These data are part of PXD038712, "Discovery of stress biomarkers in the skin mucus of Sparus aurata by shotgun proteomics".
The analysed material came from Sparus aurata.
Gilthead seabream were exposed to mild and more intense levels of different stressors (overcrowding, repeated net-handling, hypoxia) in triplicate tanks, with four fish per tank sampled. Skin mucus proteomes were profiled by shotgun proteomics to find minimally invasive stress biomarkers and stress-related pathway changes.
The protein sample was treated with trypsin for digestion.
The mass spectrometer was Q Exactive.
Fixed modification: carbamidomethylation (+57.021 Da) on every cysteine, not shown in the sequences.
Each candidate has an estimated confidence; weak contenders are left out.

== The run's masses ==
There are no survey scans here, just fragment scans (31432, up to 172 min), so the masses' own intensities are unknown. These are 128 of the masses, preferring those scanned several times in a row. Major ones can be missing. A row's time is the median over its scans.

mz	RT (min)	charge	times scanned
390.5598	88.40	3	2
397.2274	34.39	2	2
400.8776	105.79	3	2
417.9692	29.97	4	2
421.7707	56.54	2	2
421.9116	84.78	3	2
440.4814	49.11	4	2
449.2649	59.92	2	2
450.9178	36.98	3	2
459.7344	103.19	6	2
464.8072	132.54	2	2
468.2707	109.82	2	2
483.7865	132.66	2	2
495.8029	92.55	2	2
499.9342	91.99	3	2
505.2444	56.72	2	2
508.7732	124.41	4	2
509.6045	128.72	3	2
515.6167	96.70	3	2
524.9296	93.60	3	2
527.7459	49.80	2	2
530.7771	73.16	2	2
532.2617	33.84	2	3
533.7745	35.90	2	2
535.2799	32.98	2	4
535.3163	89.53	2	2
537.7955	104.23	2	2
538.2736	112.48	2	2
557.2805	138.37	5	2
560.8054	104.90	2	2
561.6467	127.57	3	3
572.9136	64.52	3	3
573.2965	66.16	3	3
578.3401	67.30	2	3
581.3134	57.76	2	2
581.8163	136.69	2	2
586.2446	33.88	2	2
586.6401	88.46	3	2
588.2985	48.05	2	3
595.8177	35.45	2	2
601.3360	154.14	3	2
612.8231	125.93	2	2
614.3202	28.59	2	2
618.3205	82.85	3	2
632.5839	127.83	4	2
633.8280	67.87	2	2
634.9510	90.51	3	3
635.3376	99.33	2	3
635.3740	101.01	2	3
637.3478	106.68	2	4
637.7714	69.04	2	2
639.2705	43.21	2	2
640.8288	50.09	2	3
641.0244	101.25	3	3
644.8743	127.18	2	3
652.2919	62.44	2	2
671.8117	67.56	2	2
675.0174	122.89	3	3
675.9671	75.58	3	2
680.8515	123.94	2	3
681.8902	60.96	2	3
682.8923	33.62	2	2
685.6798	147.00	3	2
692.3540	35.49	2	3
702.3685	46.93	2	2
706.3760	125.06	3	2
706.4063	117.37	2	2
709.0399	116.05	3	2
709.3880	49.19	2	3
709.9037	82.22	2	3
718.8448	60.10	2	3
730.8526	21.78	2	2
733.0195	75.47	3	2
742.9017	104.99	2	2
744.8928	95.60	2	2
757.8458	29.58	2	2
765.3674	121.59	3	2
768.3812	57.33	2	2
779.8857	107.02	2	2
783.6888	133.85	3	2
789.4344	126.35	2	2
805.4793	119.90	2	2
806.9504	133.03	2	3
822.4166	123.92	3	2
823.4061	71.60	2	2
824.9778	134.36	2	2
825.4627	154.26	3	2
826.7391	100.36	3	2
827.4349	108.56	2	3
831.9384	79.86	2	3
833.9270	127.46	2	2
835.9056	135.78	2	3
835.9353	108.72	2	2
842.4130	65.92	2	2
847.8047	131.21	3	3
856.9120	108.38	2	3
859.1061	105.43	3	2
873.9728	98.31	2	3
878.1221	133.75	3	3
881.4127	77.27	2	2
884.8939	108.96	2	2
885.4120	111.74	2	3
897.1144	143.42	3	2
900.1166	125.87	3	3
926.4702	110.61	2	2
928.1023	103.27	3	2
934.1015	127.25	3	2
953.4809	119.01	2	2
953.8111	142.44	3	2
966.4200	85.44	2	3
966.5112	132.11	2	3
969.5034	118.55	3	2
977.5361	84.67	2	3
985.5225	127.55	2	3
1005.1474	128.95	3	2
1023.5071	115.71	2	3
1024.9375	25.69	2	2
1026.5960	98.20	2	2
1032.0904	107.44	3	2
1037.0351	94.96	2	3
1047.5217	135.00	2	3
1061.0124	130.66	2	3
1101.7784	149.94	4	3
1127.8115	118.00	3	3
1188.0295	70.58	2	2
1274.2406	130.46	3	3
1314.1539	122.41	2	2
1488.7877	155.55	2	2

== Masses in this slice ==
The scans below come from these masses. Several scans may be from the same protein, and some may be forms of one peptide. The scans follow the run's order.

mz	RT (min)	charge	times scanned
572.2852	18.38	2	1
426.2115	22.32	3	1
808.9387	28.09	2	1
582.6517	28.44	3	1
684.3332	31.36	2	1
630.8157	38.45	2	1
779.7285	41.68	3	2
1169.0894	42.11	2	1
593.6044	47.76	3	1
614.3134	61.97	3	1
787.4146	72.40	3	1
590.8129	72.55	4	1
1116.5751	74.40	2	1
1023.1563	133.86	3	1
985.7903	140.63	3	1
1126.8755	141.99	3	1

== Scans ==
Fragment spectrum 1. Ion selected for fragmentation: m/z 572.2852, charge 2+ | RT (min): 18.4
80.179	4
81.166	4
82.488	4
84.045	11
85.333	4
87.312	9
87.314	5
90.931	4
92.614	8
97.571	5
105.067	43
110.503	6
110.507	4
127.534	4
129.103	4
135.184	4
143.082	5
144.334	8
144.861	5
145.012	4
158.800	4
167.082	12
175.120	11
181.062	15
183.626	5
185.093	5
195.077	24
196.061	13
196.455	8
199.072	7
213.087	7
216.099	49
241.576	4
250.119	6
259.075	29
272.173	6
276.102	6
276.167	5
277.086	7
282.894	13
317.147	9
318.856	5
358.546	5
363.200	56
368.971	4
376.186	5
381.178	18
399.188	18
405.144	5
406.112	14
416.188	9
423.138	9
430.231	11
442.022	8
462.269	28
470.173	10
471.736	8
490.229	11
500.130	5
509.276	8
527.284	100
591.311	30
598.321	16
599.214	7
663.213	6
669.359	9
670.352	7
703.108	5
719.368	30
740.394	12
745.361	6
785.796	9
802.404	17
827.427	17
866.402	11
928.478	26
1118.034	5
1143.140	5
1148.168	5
Assignment: SQTSAAAPPADK
Assignment confidence: 99%
Next best: n/a
Fragment annotation:
  527.284 y5
  216.099 b2
  928.478 y10
  381.178 int PPAD
  827.427 y9
  598.321 y6
  740.394 y8
  84.045 imm. Q-NH3
  430.231 y4
  669.359 y7
  317.147 b3
  509.276 y5-H2O
  199.072 b2-NH3
  129.103 y1-H2O
Apparently also in the isolation window: EM[Oxidation]M[Oxidation]QEVSTR [z=2] - y1 175.120, y2 276.167, b2 277.086, y3 363.200, y4 462.269, y5 591.311, y6 719.368, y7 866.402

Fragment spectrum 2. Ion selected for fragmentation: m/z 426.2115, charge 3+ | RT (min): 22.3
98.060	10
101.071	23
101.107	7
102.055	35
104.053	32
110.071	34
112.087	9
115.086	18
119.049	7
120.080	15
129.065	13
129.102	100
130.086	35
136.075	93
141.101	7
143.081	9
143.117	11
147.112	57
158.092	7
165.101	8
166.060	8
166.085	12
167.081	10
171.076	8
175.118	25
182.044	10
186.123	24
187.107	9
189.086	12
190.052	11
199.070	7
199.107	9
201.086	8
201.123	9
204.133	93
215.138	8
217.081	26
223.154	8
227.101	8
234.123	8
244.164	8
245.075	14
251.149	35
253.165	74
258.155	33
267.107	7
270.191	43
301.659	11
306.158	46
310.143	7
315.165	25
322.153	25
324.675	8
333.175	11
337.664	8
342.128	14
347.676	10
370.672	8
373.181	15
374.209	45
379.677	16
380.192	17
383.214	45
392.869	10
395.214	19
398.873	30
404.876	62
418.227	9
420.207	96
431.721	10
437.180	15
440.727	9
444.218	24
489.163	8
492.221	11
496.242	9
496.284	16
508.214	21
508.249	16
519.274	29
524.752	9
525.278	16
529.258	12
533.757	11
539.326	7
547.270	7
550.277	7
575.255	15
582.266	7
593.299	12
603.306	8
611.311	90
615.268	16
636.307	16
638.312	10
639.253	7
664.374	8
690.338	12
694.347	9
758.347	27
Assignment: LRPEDM[Oxidation]VSEGK
Assignment confidence: 99%
Next best: n/a
Fragment annotation:
  129.102 y1-H2O
  420.207 y4
  204.133 y2
  611.311 b5
  253.165 b2-NH3
  404.876 p-CH4SO(3+)
  147.112 y1
  306.158 b5(2+)
  270.191 b2
  130.086 y1-NH3
  102.055 imm. E
  104.053 imm. M
  519.274 y5
  758.347 b6
  315.165 y3-H2O
  175.118 b3-H2O(2+)
  186.123 y2-H2O
  379.677 b6(2+)
  496.284 b4
  342.128 int PED
  593.299 b5-H2O
  333.175 y3
  694.347 b6-CH4SO
  112.087 imm. R-NH3
  187.107 y2-NH3
  370.672 b6-H2O(2+)
  489.163 int PEDM[Oxidation]
  101.107 imm. K
  582.266 y10(2+)
Apparently also in the isolation window: LHEQQM[Oxidation]ADMR [z=3] - b2 251.149, b3 380.192, y4 492.221, b4 508.249, b5 636.307, y5 639.253

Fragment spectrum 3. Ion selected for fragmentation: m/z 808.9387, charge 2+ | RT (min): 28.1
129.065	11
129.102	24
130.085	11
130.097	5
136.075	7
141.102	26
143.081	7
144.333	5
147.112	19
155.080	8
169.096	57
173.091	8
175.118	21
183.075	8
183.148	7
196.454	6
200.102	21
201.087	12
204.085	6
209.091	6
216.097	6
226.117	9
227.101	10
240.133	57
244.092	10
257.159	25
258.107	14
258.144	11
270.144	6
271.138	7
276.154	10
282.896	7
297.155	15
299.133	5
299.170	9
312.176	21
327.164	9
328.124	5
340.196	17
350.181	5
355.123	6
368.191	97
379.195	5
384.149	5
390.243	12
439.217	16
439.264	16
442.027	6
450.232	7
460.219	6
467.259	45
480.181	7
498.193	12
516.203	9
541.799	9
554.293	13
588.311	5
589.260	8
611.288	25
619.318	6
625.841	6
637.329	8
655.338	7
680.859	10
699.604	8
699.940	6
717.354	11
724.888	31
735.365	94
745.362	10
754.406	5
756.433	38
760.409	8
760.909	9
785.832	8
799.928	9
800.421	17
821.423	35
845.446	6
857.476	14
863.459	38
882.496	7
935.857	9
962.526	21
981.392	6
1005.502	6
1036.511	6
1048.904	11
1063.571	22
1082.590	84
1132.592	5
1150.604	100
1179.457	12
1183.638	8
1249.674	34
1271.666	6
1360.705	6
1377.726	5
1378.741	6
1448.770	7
Assignment: PAAQVSTVKPAQYEK
Assignment confidence: 99%
Next best: n/a
Fragment annotation:
  1150.604 y10
  368.191 b4
  735.365 y6
  169.096 b2
  240.133 b3
  467.259 b5
  863.459 y7
  1249.674 y11
  724.888 y13(2+)
  141.102 a2
  129.102 y1-H2O
  1063.571 y9
  962.526 y8
  200.102 int AQ
  147.112 y1
  340.196 a4
  800.421 p-NH3(2+)
  439.217 y3
  439.264 a5
  297.155 int PAQ
  554.293 b6
  130.085 y1-NH3
  717.354 y6-H2O
  258.144 y2-H2O
  276.154 y2
  680.859 y12-NH3(2+)
  799.928 p-H2O(2+)
  299.170 int AQV
  760.909 y14(2+)+i
  589.260 int PAQYE
  760.409 y14(2+)
  637.329 b7-H2O
  1448.770 y13
  271.138 int AAQ
  450.232 b5-NH3
  143.081 int AA
  655.338 b7
  882.496 b9
  136.075 imm. Y
  845.446 y7-H2O
  460.219 int PAQY
  1360.705 y12-NH3
  1378.741 y12+i
  1132.592 y10-H2O
  1377.726 y12
  350.181 b4-H2O
  754.406 b8

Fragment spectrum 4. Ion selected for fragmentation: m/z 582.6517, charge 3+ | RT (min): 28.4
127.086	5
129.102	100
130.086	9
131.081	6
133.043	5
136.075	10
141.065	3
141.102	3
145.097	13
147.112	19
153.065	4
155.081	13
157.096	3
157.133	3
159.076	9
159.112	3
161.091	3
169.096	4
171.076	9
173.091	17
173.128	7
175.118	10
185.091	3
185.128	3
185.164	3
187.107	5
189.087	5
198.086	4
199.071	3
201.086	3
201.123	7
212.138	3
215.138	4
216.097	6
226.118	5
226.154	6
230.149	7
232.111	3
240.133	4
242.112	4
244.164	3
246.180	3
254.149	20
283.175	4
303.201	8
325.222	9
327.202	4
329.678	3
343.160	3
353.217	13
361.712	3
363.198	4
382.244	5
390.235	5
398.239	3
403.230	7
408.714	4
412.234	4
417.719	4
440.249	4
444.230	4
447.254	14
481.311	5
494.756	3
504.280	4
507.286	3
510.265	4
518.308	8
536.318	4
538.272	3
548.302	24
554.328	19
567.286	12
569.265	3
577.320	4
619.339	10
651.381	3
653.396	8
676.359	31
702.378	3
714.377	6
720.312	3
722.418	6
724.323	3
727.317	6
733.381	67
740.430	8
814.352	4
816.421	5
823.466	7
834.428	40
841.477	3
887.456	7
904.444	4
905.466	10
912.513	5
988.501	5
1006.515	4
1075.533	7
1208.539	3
Assignment: ATKPGVVSTATGGATGSGVK
Assignment confidence: 99%
Next best: n/a
Fragment annotation:
  129.102 y1-H2O
  733.381 y9
  834.428 y10
  676.359 y8
  548.302 y6
  254.149 int PGV
  554.328 b6
  147.112 y1
  173.091 b2
  447.254 y5
  353.217 int PGVV
  155.081 b2-H2O
  145.097 a2
  619.339 y7
  905.466 y11
  159.076 int TG
  171.076 int ST-H2O
  130.086 y1-NH3
  303.201 y3
  740.430 b8
  653.396 b7
  230.149 int TK
  1075.533 y13-H2O
  887.456 y11-H2O
  823.466 b9-H2O
  226.154 int KP
  131.081 int TG-CO
  216.097 int TGG
  714.377 y17-H2O(2+)
  722.418 b8-H2O
  912.513 b10
  187.107 y4-NH3(2+)
  390.235 y4
  988.501 y12-H2O
  382.244 int KPGV
  189.087 int ST
  816.421 y10-H2O
  412.234 b9-H2O(2+)
  327.202 b7(2+)
  444.230 y11-H2O(2+)
  417.719 y10(2+)
  283.175 b3-H2O
  440.249 int PGVVS
  536.318 b6-H2O
  408.714 y10-H2O(2+)
  198.086 int TGG-H2O
  1006.515 y12
  361.712 b8-H2O(2+)
  157.096 int GV
  494.756 y12-H2O(2+)
  161.091 int ST-CO
  212.138 int TK-H2O
  141.065 int TG-H2O
  329.678 y8-H2O(2+)
  398.239 b4
  841.477 b9
  507.286 b11(2+)
  538.272 y13-H2O(2+)
  246.180 y2

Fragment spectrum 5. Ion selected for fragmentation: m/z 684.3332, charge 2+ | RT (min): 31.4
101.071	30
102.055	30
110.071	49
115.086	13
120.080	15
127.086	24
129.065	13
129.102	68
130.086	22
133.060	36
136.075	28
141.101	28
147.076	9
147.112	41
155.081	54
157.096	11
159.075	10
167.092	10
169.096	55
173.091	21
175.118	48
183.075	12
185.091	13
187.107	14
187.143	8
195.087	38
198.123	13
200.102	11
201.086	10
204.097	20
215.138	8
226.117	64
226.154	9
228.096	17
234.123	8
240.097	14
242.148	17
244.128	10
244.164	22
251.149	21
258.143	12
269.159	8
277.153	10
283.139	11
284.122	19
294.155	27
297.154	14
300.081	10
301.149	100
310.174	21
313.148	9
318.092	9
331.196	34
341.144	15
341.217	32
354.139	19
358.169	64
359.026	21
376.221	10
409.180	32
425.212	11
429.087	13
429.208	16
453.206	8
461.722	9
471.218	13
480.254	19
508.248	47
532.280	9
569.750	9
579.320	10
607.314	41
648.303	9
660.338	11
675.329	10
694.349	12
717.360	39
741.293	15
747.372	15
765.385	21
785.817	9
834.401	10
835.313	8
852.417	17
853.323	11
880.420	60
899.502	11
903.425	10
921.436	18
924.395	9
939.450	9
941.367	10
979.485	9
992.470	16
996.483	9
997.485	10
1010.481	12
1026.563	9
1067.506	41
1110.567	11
Assignment: GHVDVVSASSAGPAN
Assignment confidence: 99%
Next best: n/a
Fragment annotation:
  301.149 y3
  226.117 int AGP
  358.169 y4
  110.071 imm. H
  508.248 b5
  607.314 b6
  1067.506 b12
  195.087 b2
  133.060 y1
  409.180 b4
  294.155 b3
  765.385 b8
  204.097 y2
  284.122 y3-NH3
  480.254 a5
  921.436 b10-H2O
  852.417 b9
  429.208 y5
  992.470 b11-H2O
  747.372 b8-H2O
  341.144 y4-NH3
  297.154 int AGPA
  694.349 b7
  1010.481 b11
  258.143 int VSA
  283.139 y3-H2O
  834.401 b9-H2O
  167.092 a2
  579.320 a6
  675.329 p-H2O(2+)
  939.450 b10
  313.148 int SAGP

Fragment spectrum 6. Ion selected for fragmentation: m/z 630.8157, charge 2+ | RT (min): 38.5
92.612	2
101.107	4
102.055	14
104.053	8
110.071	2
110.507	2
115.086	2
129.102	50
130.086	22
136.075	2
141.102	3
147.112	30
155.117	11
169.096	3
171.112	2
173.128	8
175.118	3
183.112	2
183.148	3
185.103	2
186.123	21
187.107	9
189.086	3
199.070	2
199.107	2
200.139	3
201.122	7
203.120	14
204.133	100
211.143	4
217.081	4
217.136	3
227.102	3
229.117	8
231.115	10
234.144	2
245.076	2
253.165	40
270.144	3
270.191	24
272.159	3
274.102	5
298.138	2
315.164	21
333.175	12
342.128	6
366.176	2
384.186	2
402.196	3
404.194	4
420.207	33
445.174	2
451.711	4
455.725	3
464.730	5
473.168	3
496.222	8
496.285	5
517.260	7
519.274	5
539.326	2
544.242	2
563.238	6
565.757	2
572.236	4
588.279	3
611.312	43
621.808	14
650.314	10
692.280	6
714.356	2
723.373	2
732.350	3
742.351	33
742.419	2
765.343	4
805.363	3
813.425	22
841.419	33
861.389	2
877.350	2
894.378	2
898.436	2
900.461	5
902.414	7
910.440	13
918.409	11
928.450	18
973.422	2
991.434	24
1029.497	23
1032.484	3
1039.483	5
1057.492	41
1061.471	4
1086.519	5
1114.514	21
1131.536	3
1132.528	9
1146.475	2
Relative to scan 2, this peptide measures about 16.00 Da lighter. The peaks in common include that scan's b2, b4, b5, y1, y2, y3, y4 and y5. Shifted by that mass: that scan's b6 to 742.351.
Assignment: LRPEDMVSEGK
Assignment confidence: 99%
Next best: n/a
Fragment annotation:
  204.133 y2
  129.102 y1-H2O
  611.312 b5
  1057.492 b9
  253.165 b2-NH3
  841.419 b7
  420.207 y4
  742.351 b6
  147.112 y1
  991.434 y9
  270.191 b2
  1029.497 a9
  813.425 a7
  130.086 y1-NH3
  186.123 y2-H2O
  1114.514 b10
  315.164 y3-H2O
  928.450 b8
  102.055 imm. E
  203.120 int MV-CO
  621.808 p-H2O(2+)
  910.440 b8-H2O
  333.175 y3
  231.115 int MV
  650.314 y6
  187.107 y2-NH3
  104.053 imm. M
  496.222 y9(2+)
  342.128 int PED
  496.285 b4
  1086.519 a10
  900.461 a8
  464.730 b8(2+)
  519.274 y5
  1039.483 b9-H2O
  274.102 int SEG
  101.107 imm. K
  217.081 int SE
  765.343 y7
  572.236 int PEDMV
  473.168 int PEDM
  455.725 b8-H2O(2+)
  402.196 y4-H2O
  227.102 int PE
  189.086 int SE-CO
  565.757 y10-NH3(2+)
  199.107 int PE-CO
  877.350 y8-NH3
  199.070 int SE-H2O
  245.076 int ED
  973.422 y9-H2O
  714.356 a6
  894.378 y8

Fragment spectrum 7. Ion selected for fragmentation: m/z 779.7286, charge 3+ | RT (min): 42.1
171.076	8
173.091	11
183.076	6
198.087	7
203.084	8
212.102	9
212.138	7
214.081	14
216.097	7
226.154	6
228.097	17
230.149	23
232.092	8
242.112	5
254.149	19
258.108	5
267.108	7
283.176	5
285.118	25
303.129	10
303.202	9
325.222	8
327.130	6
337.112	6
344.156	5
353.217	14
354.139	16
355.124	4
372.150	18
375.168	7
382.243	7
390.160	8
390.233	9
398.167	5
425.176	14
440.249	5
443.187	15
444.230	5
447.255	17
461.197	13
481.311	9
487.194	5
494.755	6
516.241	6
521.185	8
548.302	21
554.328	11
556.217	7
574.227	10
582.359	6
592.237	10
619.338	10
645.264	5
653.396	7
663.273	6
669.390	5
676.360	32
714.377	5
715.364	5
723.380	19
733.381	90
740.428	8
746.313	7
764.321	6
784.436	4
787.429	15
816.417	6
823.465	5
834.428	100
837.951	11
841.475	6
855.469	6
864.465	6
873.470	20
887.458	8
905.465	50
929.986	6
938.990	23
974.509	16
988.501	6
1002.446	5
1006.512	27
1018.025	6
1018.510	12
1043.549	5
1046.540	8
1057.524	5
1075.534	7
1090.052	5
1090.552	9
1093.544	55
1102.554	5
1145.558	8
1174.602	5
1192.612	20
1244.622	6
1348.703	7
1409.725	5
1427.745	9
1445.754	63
Compared with scan 4, this peptide measures about 591.23 Da heavier. Shared peaks include scan 4's y5, y6, y7, y8, y9, y10, y11 and y12. Moved by the same mass: scan 4's b2 to 764.321 (b9 here), b6 to 1145.558 (b13 here), b7 to 1244.622 (b14 here).
Assignment: ASSGSAMATKPGVVSTATGGATGSGVK
Assignment confidence: 99%
Next best: n/a
Fragment annotation:
  834.428 y10
  733.381 y9
  1445.754 y17
  1093.544 y13
  905.465 y11
  676.360 y8
  1006.512 y12
  285.118 b4-H2O
  230.149 int TK
  938.990 y21(2+)
  548.302 y6
  1192.612 y14
  873.470 y20(2+)
  723.380 y17(2+)
  254.149 int PGV
  372.150 b5-H2O
  228.097 b3-H2O
  447.255 y5
  974.509 y22(2+)
  787.429 y18(2+)
  443.187 b6-H2O
  353.217 int PGVV
  214.081 int SSG-H2O
  461.197 b6
  837.951 y19(2+)
  173.091 int AT
  592.237 b7
  619.338 y7
  574.227 b7-H2O
  303.129 b4
  1427.745 y17-H2O
  303.202 y3
  390.233 y4
  1090.552 y25(2+)+i
  1046.540 y24(2+)
  1145.558 b13
  887.458 y11-H2O
  203.084 int AM
  232.092 int SSG
  390.160 b5
  1075.534 y13-H2O
  212.138 int TK-H2O
  216.097 int GSA
  382.243 int KPGV
  375.168 int AMAT
  1348.703 y16
  198.087 int GSA-H2O
  746.313 b9-H2O
  226.154 int KP
  1018.025 y23(2+)
  929.986 y21-H2O(2+)
  988.501 y12-H2O
  1244.622 b14
  764.321 b9
  663.273 b8
  494.755 y12-H2O(2+)
  864.465 y20-H2O(2+)
  816.417 y10-H2O
  444.230 y11-H2O(2+)
  645.264 b8-H2O
  1090.052 y25(2+)
  440.249 int PGVVS
  714.377 y17-H2O(2+)
  715.364 y9-H2O
  283.176 int KPG
  1174.602 y14-H2O

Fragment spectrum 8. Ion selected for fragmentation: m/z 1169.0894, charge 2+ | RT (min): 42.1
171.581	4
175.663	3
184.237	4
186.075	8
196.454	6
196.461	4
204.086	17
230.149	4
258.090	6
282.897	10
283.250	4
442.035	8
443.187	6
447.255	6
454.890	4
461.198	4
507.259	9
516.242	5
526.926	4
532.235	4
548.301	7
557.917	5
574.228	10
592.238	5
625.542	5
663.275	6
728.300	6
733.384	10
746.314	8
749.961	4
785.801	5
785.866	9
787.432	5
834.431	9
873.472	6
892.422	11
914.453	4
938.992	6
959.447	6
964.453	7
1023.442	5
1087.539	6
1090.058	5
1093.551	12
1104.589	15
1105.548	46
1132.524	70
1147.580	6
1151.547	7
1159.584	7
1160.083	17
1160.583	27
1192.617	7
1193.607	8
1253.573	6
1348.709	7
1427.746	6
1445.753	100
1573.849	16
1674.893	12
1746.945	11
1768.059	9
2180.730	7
Same neutral mass as scan 7, in a different charge state and at about the same time. Recurring here: scan 7's y13, y14, y16, y17, y18(2+), y20(2+), y21(2+) and y25(2+).
Assignment: ASSGSAMATKPGVVSTATGGATGSGVK
Assignment confidence: 99%
Next best: n/a
Fragment annotation:
  1445.753 y17
  1160.583 p-NH3(2+)
  1160.083 p-H2O(2+)
  1573.849 y18
  1093.551 y13
  1674.893 y19
  892.422 b10
  733.384 y9
  574.228 b7-H2O
  834.431 y10
  746.314 b9-H2O
  1192.617 y14
  1348.709 y16
  548.301 y6
  443.187 b6-H2O
  447.255 y5
  663.275 b8
  1427.746 y17-H2O
  873.472 y20(2+)
  938.992 y21(2+)
  592.238 b7
  1090.058 y25(2+)
  787.432 y18(2+)
  230.149 int TK
  461.198 b6

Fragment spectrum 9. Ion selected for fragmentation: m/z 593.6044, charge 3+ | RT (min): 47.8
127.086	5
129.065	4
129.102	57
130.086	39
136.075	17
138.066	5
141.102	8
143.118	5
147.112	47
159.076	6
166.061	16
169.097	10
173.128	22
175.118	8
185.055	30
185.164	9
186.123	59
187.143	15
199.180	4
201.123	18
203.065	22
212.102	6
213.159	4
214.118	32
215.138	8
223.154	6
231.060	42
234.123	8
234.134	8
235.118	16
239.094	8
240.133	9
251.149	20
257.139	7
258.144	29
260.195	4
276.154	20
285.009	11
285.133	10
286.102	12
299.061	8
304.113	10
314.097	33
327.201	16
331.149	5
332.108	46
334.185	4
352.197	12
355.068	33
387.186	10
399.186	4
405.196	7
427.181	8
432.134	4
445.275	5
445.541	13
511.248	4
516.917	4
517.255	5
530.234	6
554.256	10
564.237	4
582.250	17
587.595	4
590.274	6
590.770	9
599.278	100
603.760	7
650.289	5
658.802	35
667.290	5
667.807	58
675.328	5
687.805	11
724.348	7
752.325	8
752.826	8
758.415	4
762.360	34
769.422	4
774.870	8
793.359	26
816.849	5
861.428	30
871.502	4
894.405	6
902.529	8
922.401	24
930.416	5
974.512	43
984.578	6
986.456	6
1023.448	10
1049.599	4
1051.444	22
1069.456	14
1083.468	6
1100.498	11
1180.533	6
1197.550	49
Assignment: DDTIHPNYRFDEEK
Assignment confidence: 99%
Next best: n/a
Fragment annotation:
  599.278 y9(2+)
  667.807 y10(2+)
  129.102 y1-H2O
  1197.550 y9
  147.112 y1
  332.108 b3
  231.060 b2
  130.086 y1-NH3
  658.802 y10-H2O(2+)
  314.097 b3-H2O
  258.144 y2-H2O
  793.359 int PNYRFD
  203.065 a2
  251.149 int IH
  276.154 y2
  582.250 b5
  136.075 imm. Y
  235.118 int HP
  187.143 int TI-CO
  352.197 int TIH
  1100.498 y8
  687.805 b11(2+)
  387.186 y3-H2O
  304.113 a3
  554.256 a5
  590.770 y9-NH3(2+)
  752.826 b12(2+)+i
  774.870 y12(2+)
  215.138 int TI
  752.325 b12(2+)
  427.181 b4-H2O
  405.196 y3
  724.348 y11(2+)
  1083.468 y8-NH3
  223.154 int IH-CO
  986.456 y7
  212.102 int PN
  1180.533 y9-NH3
  590.274 y9-H2O(2+)
  331.149 b6-H2O(2+)
  816.849 b13(2+)
  517.255 y12(3+)+i
  667.290 y5
  587.595 p-H2O(3+)
  334.185 int TIH-H2O
  516.917 y12(3+)
  564.237 b5-H2O

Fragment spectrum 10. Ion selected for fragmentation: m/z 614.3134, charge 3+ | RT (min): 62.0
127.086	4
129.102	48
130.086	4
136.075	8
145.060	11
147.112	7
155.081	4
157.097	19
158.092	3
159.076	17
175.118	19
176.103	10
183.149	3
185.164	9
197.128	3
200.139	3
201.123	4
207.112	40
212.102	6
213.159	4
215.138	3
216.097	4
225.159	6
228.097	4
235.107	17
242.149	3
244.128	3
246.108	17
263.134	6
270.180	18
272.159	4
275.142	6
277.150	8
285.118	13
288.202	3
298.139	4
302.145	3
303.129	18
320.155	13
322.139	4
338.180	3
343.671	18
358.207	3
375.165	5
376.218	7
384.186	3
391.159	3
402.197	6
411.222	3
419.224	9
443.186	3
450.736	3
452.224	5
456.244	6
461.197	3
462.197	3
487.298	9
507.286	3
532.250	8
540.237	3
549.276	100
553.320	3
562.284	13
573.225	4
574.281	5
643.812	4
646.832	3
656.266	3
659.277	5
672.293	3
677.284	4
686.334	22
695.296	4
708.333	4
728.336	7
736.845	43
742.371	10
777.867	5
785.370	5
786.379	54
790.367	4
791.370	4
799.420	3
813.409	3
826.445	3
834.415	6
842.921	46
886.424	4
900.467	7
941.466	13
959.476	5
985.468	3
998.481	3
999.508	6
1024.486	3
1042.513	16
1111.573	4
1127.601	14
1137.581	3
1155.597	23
Assignment: GVLVGERDDTIHPNYR
Assignment confidence: 99%
Next best: n/a
Fragment annotation:
  549.276 y4
  786.379 y13(2+)
  129.102 a2
  842.921 y14(2+)
  736.845 y12(2+)
  1155.597 b11
  686.334 y5
  157.097 b2
  175.118 y1
  270.180 b3
  343.671 y5(2+)
  1042.513 b10
  1127.601 a11
  562.284 y14(3+)
  941.466 b9
  185.164 int VL-CO
  136.075 imm. Y
  532.250 y4-NH3
  900.467 y7
  728.336 y12-NH3(2+)
  275.142 y4(2+)
  834.415 y14-NH3(2+)
  212.102 int PN
  777.867 y13-NH3(2+)
  375.165 int PNY
  452.224 y3
  213.159 int VL
  643.812 y10(2+)
  708.333 y11(2+)
  1137.581 b11-H2O
  158.092 y1-NH3
  799.420 y6
  646.832 b12(2+)
  215.138 int TI
  197.128 int TI-H2O
  826.445 b8
  450.736 y7(2+)
  338.180 y2

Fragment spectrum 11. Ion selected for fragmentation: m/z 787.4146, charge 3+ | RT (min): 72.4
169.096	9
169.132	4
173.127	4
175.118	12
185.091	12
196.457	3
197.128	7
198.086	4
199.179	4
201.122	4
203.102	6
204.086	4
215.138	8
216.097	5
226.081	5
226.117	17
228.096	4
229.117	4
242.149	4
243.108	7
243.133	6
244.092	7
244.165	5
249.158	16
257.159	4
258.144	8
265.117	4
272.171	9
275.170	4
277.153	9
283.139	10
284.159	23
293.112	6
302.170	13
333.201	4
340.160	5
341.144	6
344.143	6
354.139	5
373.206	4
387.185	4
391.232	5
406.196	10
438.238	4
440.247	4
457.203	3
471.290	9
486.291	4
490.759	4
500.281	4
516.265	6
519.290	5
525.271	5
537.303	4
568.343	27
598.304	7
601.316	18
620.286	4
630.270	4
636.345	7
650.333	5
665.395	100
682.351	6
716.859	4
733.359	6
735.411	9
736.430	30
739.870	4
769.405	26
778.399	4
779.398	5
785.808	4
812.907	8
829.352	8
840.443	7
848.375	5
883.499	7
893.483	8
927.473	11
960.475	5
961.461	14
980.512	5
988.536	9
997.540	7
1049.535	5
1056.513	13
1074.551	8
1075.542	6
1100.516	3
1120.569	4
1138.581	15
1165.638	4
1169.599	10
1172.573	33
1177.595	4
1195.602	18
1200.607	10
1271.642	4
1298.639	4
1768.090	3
Assignment: KGHVDVVSASSAGPANFAPPPVQK
Assignment confidence: 99%
Next best: n/a
Fragment annotation:
  665.395 y6
  736.430 y7
  568.343 y5
  1195.602 b13
  226.117 int AGP
  1138.581 b12
  283.139 int PAN
  471.290 y4
  735.411 b7
  169.096 b2-NH3
  258.144 y2-NH3
  893.483 b9
  812.907 b17(2+)
  636.345 b6
  997.540 y9
  598.304 b13(2+)
  883.499 y8
  682.351 b15(2+)
  519.290 int PPPVQ
  980.512 b10
  525.271 b11-H2O(2+)
  1049.535 b11-H2O
  216.097 int SAG
  340.160 int GPAN
  391.232 int PPPV
  1120.569 b12-H2O
  275.170 y2
  490.759 b10(2+)
  198.086 int SAG-H2O
  1165.638 y11
  257.159 y2-H2O
  438.238 b9-H2O(2+)
  1177.595 b13-H2O
  333.201 y6(2+)

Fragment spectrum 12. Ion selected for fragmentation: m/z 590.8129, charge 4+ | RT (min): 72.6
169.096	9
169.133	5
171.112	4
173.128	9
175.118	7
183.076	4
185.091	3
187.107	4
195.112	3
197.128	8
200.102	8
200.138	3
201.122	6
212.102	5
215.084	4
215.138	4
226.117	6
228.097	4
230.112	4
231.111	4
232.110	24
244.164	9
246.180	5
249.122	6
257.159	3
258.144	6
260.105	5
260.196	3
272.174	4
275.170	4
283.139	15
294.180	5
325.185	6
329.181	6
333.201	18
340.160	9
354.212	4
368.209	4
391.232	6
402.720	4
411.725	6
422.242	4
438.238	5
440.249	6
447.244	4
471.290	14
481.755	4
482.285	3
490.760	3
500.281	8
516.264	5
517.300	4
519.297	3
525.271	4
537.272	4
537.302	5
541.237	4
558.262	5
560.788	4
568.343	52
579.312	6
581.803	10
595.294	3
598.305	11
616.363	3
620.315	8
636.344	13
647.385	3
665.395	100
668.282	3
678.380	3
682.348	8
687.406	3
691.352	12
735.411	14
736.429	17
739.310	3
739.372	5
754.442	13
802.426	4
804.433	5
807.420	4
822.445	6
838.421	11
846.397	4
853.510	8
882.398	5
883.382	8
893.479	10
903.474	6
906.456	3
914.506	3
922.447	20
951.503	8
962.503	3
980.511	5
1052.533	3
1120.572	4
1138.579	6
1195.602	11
The same neutral mass as scan 11, at another charge and at about the same time. Recurring here: that scan's b13(2+), b15(2+), y2, y4, y5, y6, y6(2+) and y7.
Assignment: KGHVDVVSASSAGPANFAPPPVQK
Assignment confidence: 99%
Next best: n/a
Fragment annotation:
  665.395 y6
  568.343 y5
  333.201 y6(2+)
  736.429 y7
  283.139 int PAN
  471.290 y4
  735.411 b7
  636.344 b6
  1195.602 b13
  598.305 b13(2+)
  893.479 b9
  169.096 b2-NH3
  340.160 int GPAN
  197.128 int PV
  682.348 b15(2+)
  1138.579 b12
  226.117 int AGP
  391.232 int PPPV
  903.474 y19-H2O(2+)
  258.144 y2-NH3
  822.445 b8
  325.185 int PVQ
  411.725 b8(2+)
  804.433 b8-H2O
  294.180 int PPV
  438.238 b9-H2O(2+)
  980.511 b10
  739.372 b16(2+)
  169.133 int PV-CO
  525.271 b11-H2O(2+)
  447.244 b9(2+)
  187.107 int VS
  368.209 b7(2+)
  275.170 y2
  560.788 b12-H2O(2+)
  481.755 b10-H2O(2+)
  537.272 b5
  1120.572 b12-H2O
  402.720 b8-H2O(2+)
  195.112 int PP
  257.159 y2-H2O
  490.760 b10(2+)
  962.503 b10-H2O

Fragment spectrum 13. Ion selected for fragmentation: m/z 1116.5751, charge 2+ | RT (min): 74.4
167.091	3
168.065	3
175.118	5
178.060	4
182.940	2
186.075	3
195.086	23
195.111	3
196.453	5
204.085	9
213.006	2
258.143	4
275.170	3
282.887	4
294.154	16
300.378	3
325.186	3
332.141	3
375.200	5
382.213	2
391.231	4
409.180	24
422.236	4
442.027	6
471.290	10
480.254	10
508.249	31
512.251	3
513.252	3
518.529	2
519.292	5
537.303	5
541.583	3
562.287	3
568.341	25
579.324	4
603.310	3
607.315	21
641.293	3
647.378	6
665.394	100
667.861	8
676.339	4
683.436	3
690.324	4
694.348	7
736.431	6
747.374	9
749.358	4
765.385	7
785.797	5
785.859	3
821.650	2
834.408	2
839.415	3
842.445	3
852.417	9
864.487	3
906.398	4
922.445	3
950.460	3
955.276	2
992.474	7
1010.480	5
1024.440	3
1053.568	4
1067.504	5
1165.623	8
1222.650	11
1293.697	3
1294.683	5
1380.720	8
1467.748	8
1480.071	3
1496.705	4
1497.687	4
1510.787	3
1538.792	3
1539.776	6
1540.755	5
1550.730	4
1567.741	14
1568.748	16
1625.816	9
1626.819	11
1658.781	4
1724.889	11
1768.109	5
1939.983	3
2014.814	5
Against scan 11, this peptide measures about 128.09 Da lighter. Recurring here: scan 11's y2, y4, y5, y6, y7 and y11. Moved by the same mass: that scan's b6 to 508.249 (b5 here), b7 to 607.315 (b6 here), b9 to 765.385 (b8 here), b10 to 852.417 (b9 here), b12 to 1010.480 (b11 here).
Assignment: GHVDVVSASSAGPANFAPPPVQK
Assignment confidence: 99%
Next best: n/a
Fragment annotation:
  665.394 y6
  508.249 b5
  568.341 y5
  409.180 b4
  195.086 b2
  607.315 b6
  294.154 b3
  1568.748 b17+i
  1567.741 b17
  1626.819 y17+i
  1724.889 y18
  1222.650 y12
  480.254 a5
  471.290 y4
  1625.816 y17
  852.417 b9
  747.374 b8-H2O
  1467.748 y15
  1165.623 y11
  1380.720 y14
  765.385 b8
  992.474 b11-H2O
  694.348 b7
  736.431 y7
  1010.480 b11
  519.292 int PPPVQ
  1067.504 b12
  579.324 a6
  391.231 int PPPV
  1496.705 b16
  422.236 int PPVQ
  676.339 b7-H2O
  258.143 y2-NH3
  1538.792 y16
  195.111 int PP
  1293.697 y13
  167.091 a2
  275.170 y2
  603.310 y12-NH3(2+)
  325.186 int PVQ
  834.408 b9-H2O

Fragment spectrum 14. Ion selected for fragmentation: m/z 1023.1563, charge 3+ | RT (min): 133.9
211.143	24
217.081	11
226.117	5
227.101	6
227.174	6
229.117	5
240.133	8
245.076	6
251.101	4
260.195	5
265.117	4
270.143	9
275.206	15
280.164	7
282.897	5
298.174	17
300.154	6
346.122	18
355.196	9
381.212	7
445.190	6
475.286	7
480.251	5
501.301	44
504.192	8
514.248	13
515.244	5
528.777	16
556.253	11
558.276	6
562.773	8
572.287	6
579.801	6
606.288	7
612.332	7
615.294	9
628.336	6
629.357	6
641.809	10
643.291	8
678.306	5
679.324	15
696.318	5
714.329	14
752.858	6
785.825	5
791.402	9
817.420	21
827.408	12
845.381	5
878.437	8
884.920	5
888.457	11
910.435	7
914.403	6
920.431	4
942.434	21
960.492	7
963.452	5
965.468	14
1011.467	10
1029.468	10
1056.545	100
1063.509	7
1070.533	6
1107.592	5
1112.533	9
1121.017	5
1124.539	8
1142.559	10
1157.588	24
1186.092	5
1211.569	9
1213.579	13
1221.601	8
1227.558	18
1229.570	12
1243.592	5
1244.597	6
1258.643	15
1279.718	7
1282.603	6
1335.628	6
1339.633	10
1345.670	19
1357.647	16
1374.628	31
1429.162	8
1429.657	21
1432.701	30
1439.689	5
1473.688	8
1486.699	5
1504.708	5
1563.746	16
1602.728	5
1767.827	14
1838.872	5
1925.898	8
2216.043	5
Assignment: PLSTDEALDSLSAGFMSSTTPAAGMQPEKK
Assignment confidence: 99%
Next best: n/a
Fragment annotation:
  1056.545 y10
  501.301 y4
  1432.701 y14
  1157.588 y11
  211.143 b2
  1429.657 y28(2+)+i
  817.420 y7
  942.434 b9
  1345.670 y13
  346.122 int TDE
  298.174 b3
  528.777 y10(2+)
  1563.746 y15
  1357.647 b14
  1258.643 y12
  275.206 y2
  714.329 b7
  1767.827 y17
  514.248 b5
  1229.570 b12
  827.408 b8
  217.081 int TD
  888.457 y8
  556.253 int PAAGMQ
  1029.468 b10
  1339.633 b14-H2O
  1011.467 b10-H2O
  1142.559 b11
  270.143 int TPA
  355.196 int PEK
  1211.569 b12-H2O
  615.294 a6
  240.133 int PAA
  1124.539 b11-H2O
  1925.898 y19
  1429.162 y28(2+)
  643.291 b6
  612.332 y5-NH3
  381.212 b4-H2O
  1063.509 y21(2+)
  280.164 b3-H2O
  245.076 int DE
  629.357 y5
  227.101 int PE
  300.154 int ALD
  1282.603 b13-H2O
  229.117 int LD
  1121.017 y22(2+)
  963.452 y19(2+)
  696.318 b7-H2O
  1838.872 y18
  480.251 y9(2+)
  1486.699 b15-H2O
  1504.708 b15
  226.117 int QP

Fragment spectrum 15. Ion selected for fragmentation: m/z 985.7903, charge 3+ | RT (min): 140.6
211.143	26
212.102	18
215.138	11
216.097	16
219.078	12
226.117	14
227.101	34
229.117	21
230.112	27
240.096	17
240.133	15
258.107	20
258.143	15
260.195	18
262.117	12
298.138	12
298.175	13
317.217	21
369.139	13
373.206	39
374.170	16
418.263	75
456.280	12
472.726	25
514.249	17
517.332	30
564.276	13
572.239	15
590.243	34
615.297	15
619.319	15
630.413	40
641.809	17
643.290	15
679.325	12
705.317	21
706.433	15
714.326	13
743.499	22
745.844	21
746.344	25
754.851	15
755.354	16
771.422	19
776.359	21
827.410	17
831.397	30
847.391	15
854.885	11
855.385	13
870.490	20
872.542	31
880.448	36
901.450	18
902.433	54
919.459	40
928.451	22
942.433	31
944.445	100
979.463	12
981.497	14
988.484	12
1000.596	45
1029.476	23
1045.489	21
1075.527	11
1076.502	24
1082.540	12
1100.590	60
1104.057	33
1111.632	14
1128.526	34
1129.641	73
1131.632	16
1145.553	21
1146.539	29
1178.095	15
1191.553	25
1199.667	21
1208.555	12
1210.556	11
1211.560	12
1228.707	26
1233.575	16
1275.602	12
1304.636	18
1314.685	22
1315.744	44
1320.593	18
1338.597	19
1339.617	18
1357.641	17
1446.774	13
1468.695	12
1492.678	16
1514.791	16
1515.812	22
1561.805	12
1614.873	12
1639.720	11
Against scan 14, the neutral mass is about 112.10 Da lighter. Shared peaks include that scan's b3, b5, b6, b7, b8, b9, b10 and b14. Shifted by that mass, divided by the ion's charge: that scan's y7 to 705.317 (y6 here), y8 to 776.359 (y7 here), y10 to 944.445 (y9 here), y10(2+) to 472.726 (y9(2+) here), y11 to 1045.489 (y10 here).
Assignment: PLSTDEALDSLSAGFMSSTTPAAGM[Oxidation]QPEK
Assignment confidence: 99%
Next best: n/a
Fragment annotation:
  944.445 y9
  373.206 y3
  880.448 y9-CH4SO
  1128.526 y11-H2O
  942.433 b9
  1146.539 y11
  211.143 b2
  472.726 y9(2+)
  1029.476 b10
  1045.489 y10
  705.317 y6
  776.359 y7
  1339.617 b14-H2O
  1320.593 y13
  827.410 b8
  514.249 b5
  1357.641 b14
  216.097 int SAG
  1233.575 y12
  615.297 a6
  847.391 y8
  240.133 int PAA
  258.143 y2-H2O
  643.290 b6
  981.497 y10-CH4SO
  855.385 y17-NH3(2+)
  714.326 b7
  298.175 b3
  1211.560 b12-H2O
  1082.540 y11-CH4SO
  854.885 y17-H2O(2+)

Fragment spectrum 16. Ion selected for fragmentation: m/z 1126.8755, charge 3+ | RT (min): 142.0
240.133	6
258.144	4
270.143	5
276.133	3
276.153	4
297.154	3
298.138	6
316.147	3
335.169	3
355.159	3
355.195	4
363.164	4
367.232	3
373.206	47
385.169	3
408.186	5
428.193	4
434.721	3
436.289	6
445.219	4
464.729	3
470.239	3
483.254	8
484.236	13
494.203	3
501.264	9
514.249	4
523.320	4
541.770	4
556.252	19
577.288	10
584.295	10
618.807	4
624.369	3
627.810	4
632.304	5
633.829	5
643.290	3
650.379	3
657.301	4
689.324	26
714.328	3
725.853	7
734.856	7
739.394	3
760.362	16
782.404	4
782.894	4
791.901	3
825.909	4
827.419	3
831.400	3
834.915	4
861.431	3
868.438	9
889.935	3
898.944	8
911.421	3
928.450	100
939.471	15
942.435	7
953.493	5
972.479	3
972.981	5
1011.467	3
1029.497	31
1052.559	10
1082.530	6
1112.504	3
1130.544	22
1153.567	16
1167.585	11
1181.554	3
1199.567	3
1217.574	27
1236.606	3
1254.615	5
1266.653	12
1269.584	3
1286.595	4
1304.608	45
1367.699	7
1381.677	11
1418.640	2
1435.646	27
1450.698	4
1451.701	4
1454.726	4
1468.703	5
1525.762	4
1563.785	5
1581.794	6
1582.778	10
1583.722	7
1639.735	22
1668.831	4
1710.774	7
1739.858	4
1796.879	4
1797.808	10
Assignment: DVPKPLSTDEALDSLSAGFMSSTTPAAGMQPEK
Assignment confidence: 99%
Next best: n/a
Fragment annotation:
  928.450 y9
  373.206 y3
  1304.608 y13
  1029.497 y10
  1435.646 y14
  1217.574 y12
  689.324 y6
  1130.544 y11
  1639.735 y16
  556.252 int PAAGMQ
  1153.567 b11
  760.362 y7
  484.236 y4-NH3
  1266.653 b12
  1381.677 b13
  577.288 b11(2+)
  1797.808 y18
  501.264 y4
  898.944 b18(2+)
  483.254 y4-H2O
  734.856 b14(2+)
  1710.774 y17
  725.853 b14-H2O(2+)
  1581.794 b15
  1082.530 b10
  298.138 int LDS-H2O
  436.289 int PKPL
  240.133 int PAA
  1468.703 b14
  632.304 y5
  270.143 int TPA
  953.493 b9
  633.829 b12(2+)
  1563.785 b15-H2O
  972.981 b19(2+)+i
  1739.858 b17
  258.144 y2-H2O
  355.195 y3-H2O
  825.909 b16-H2O(2+)
  541.770 b10(2+)
  1451.701 b14-H2O+i
  1450.698 b14-H2O
  1796.879 b18
  834.915 b16(2+)
  523.320 int PKPLS
  428.193 int PAAGM
  1286.595 y13-H2O
  276.153 y2
  363.164 int SAGF
  1668.831 b16
  514.249 int PLSTD
  831.400 y8
  972.479 b19(2+)
  316.147 int LDS
  276.133 int AGF
  911.421 y9-NH3
  889.935 b18-H2O(2+)
  650.379 b6
  297.154 int PAAG
  464.729 y9(2+)
  861.431 b17-H2O(2+)
  643.290 int PLSTDE
  624.369 int PKPLST
  1199.567 y12-H2O
  355.159 int QPE

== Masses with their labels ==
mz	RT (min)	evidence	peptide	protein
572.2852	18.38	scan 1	SQTSAAAPPADK	cast
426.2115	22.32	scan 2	LRPEDM[Oxidation]VSEGK	cast
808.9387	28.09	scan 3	PAAQVSTVKPAQYEK	cast
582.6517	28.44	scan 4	ATKPGVVSTATGGATGSGVK	cast
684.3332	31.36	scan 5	GHVDVVSASSAGPAN	cast
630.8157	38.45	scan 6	LRPEDMVSEGK	cast
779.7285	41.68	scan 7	ASSGSAMATKPGVVSTATGGATGSGVK	cast
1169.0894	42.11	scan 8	ASSGSAMATKPGVVSTATGGATGSGVK	cast
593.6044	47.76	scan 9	DDTIHPNYRFDEEK	cast
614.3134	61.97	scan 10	GVLVGERDDTIHPNYR	cast
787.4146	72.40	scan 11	KGHVDVVSASSAGPANFAPPPVQK	cast
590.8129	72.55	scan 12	KGHVDVVSASSAGPANFAPPPVQK	cast
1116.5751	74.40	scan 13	GHVDVVSASSAGPANFAPPPVQK	cast
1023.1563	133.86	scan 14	PLSTDEALDSLSAGFMSSTTPAAGMQPEKK	cast
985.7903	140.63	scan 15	PLSTDEALDSLSAGFMSSTTPAAGM[Oxidation]QPEK	cast
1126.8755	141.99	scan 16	DVPKPLSTDEALDSLSAGFMSSTTPAAGMQPEK	cast

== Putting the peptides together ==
- Scans 1, 2, 3, 4, 5, 6, 7, 8, 9, 10, 11, 12, 13, 14, 15 and 16: 13 peptides of Calpastatin (cast, A0A671UB68). These scans cover residues 52-93, 268-336, 386-396 and 402-422 of its 1045 residues.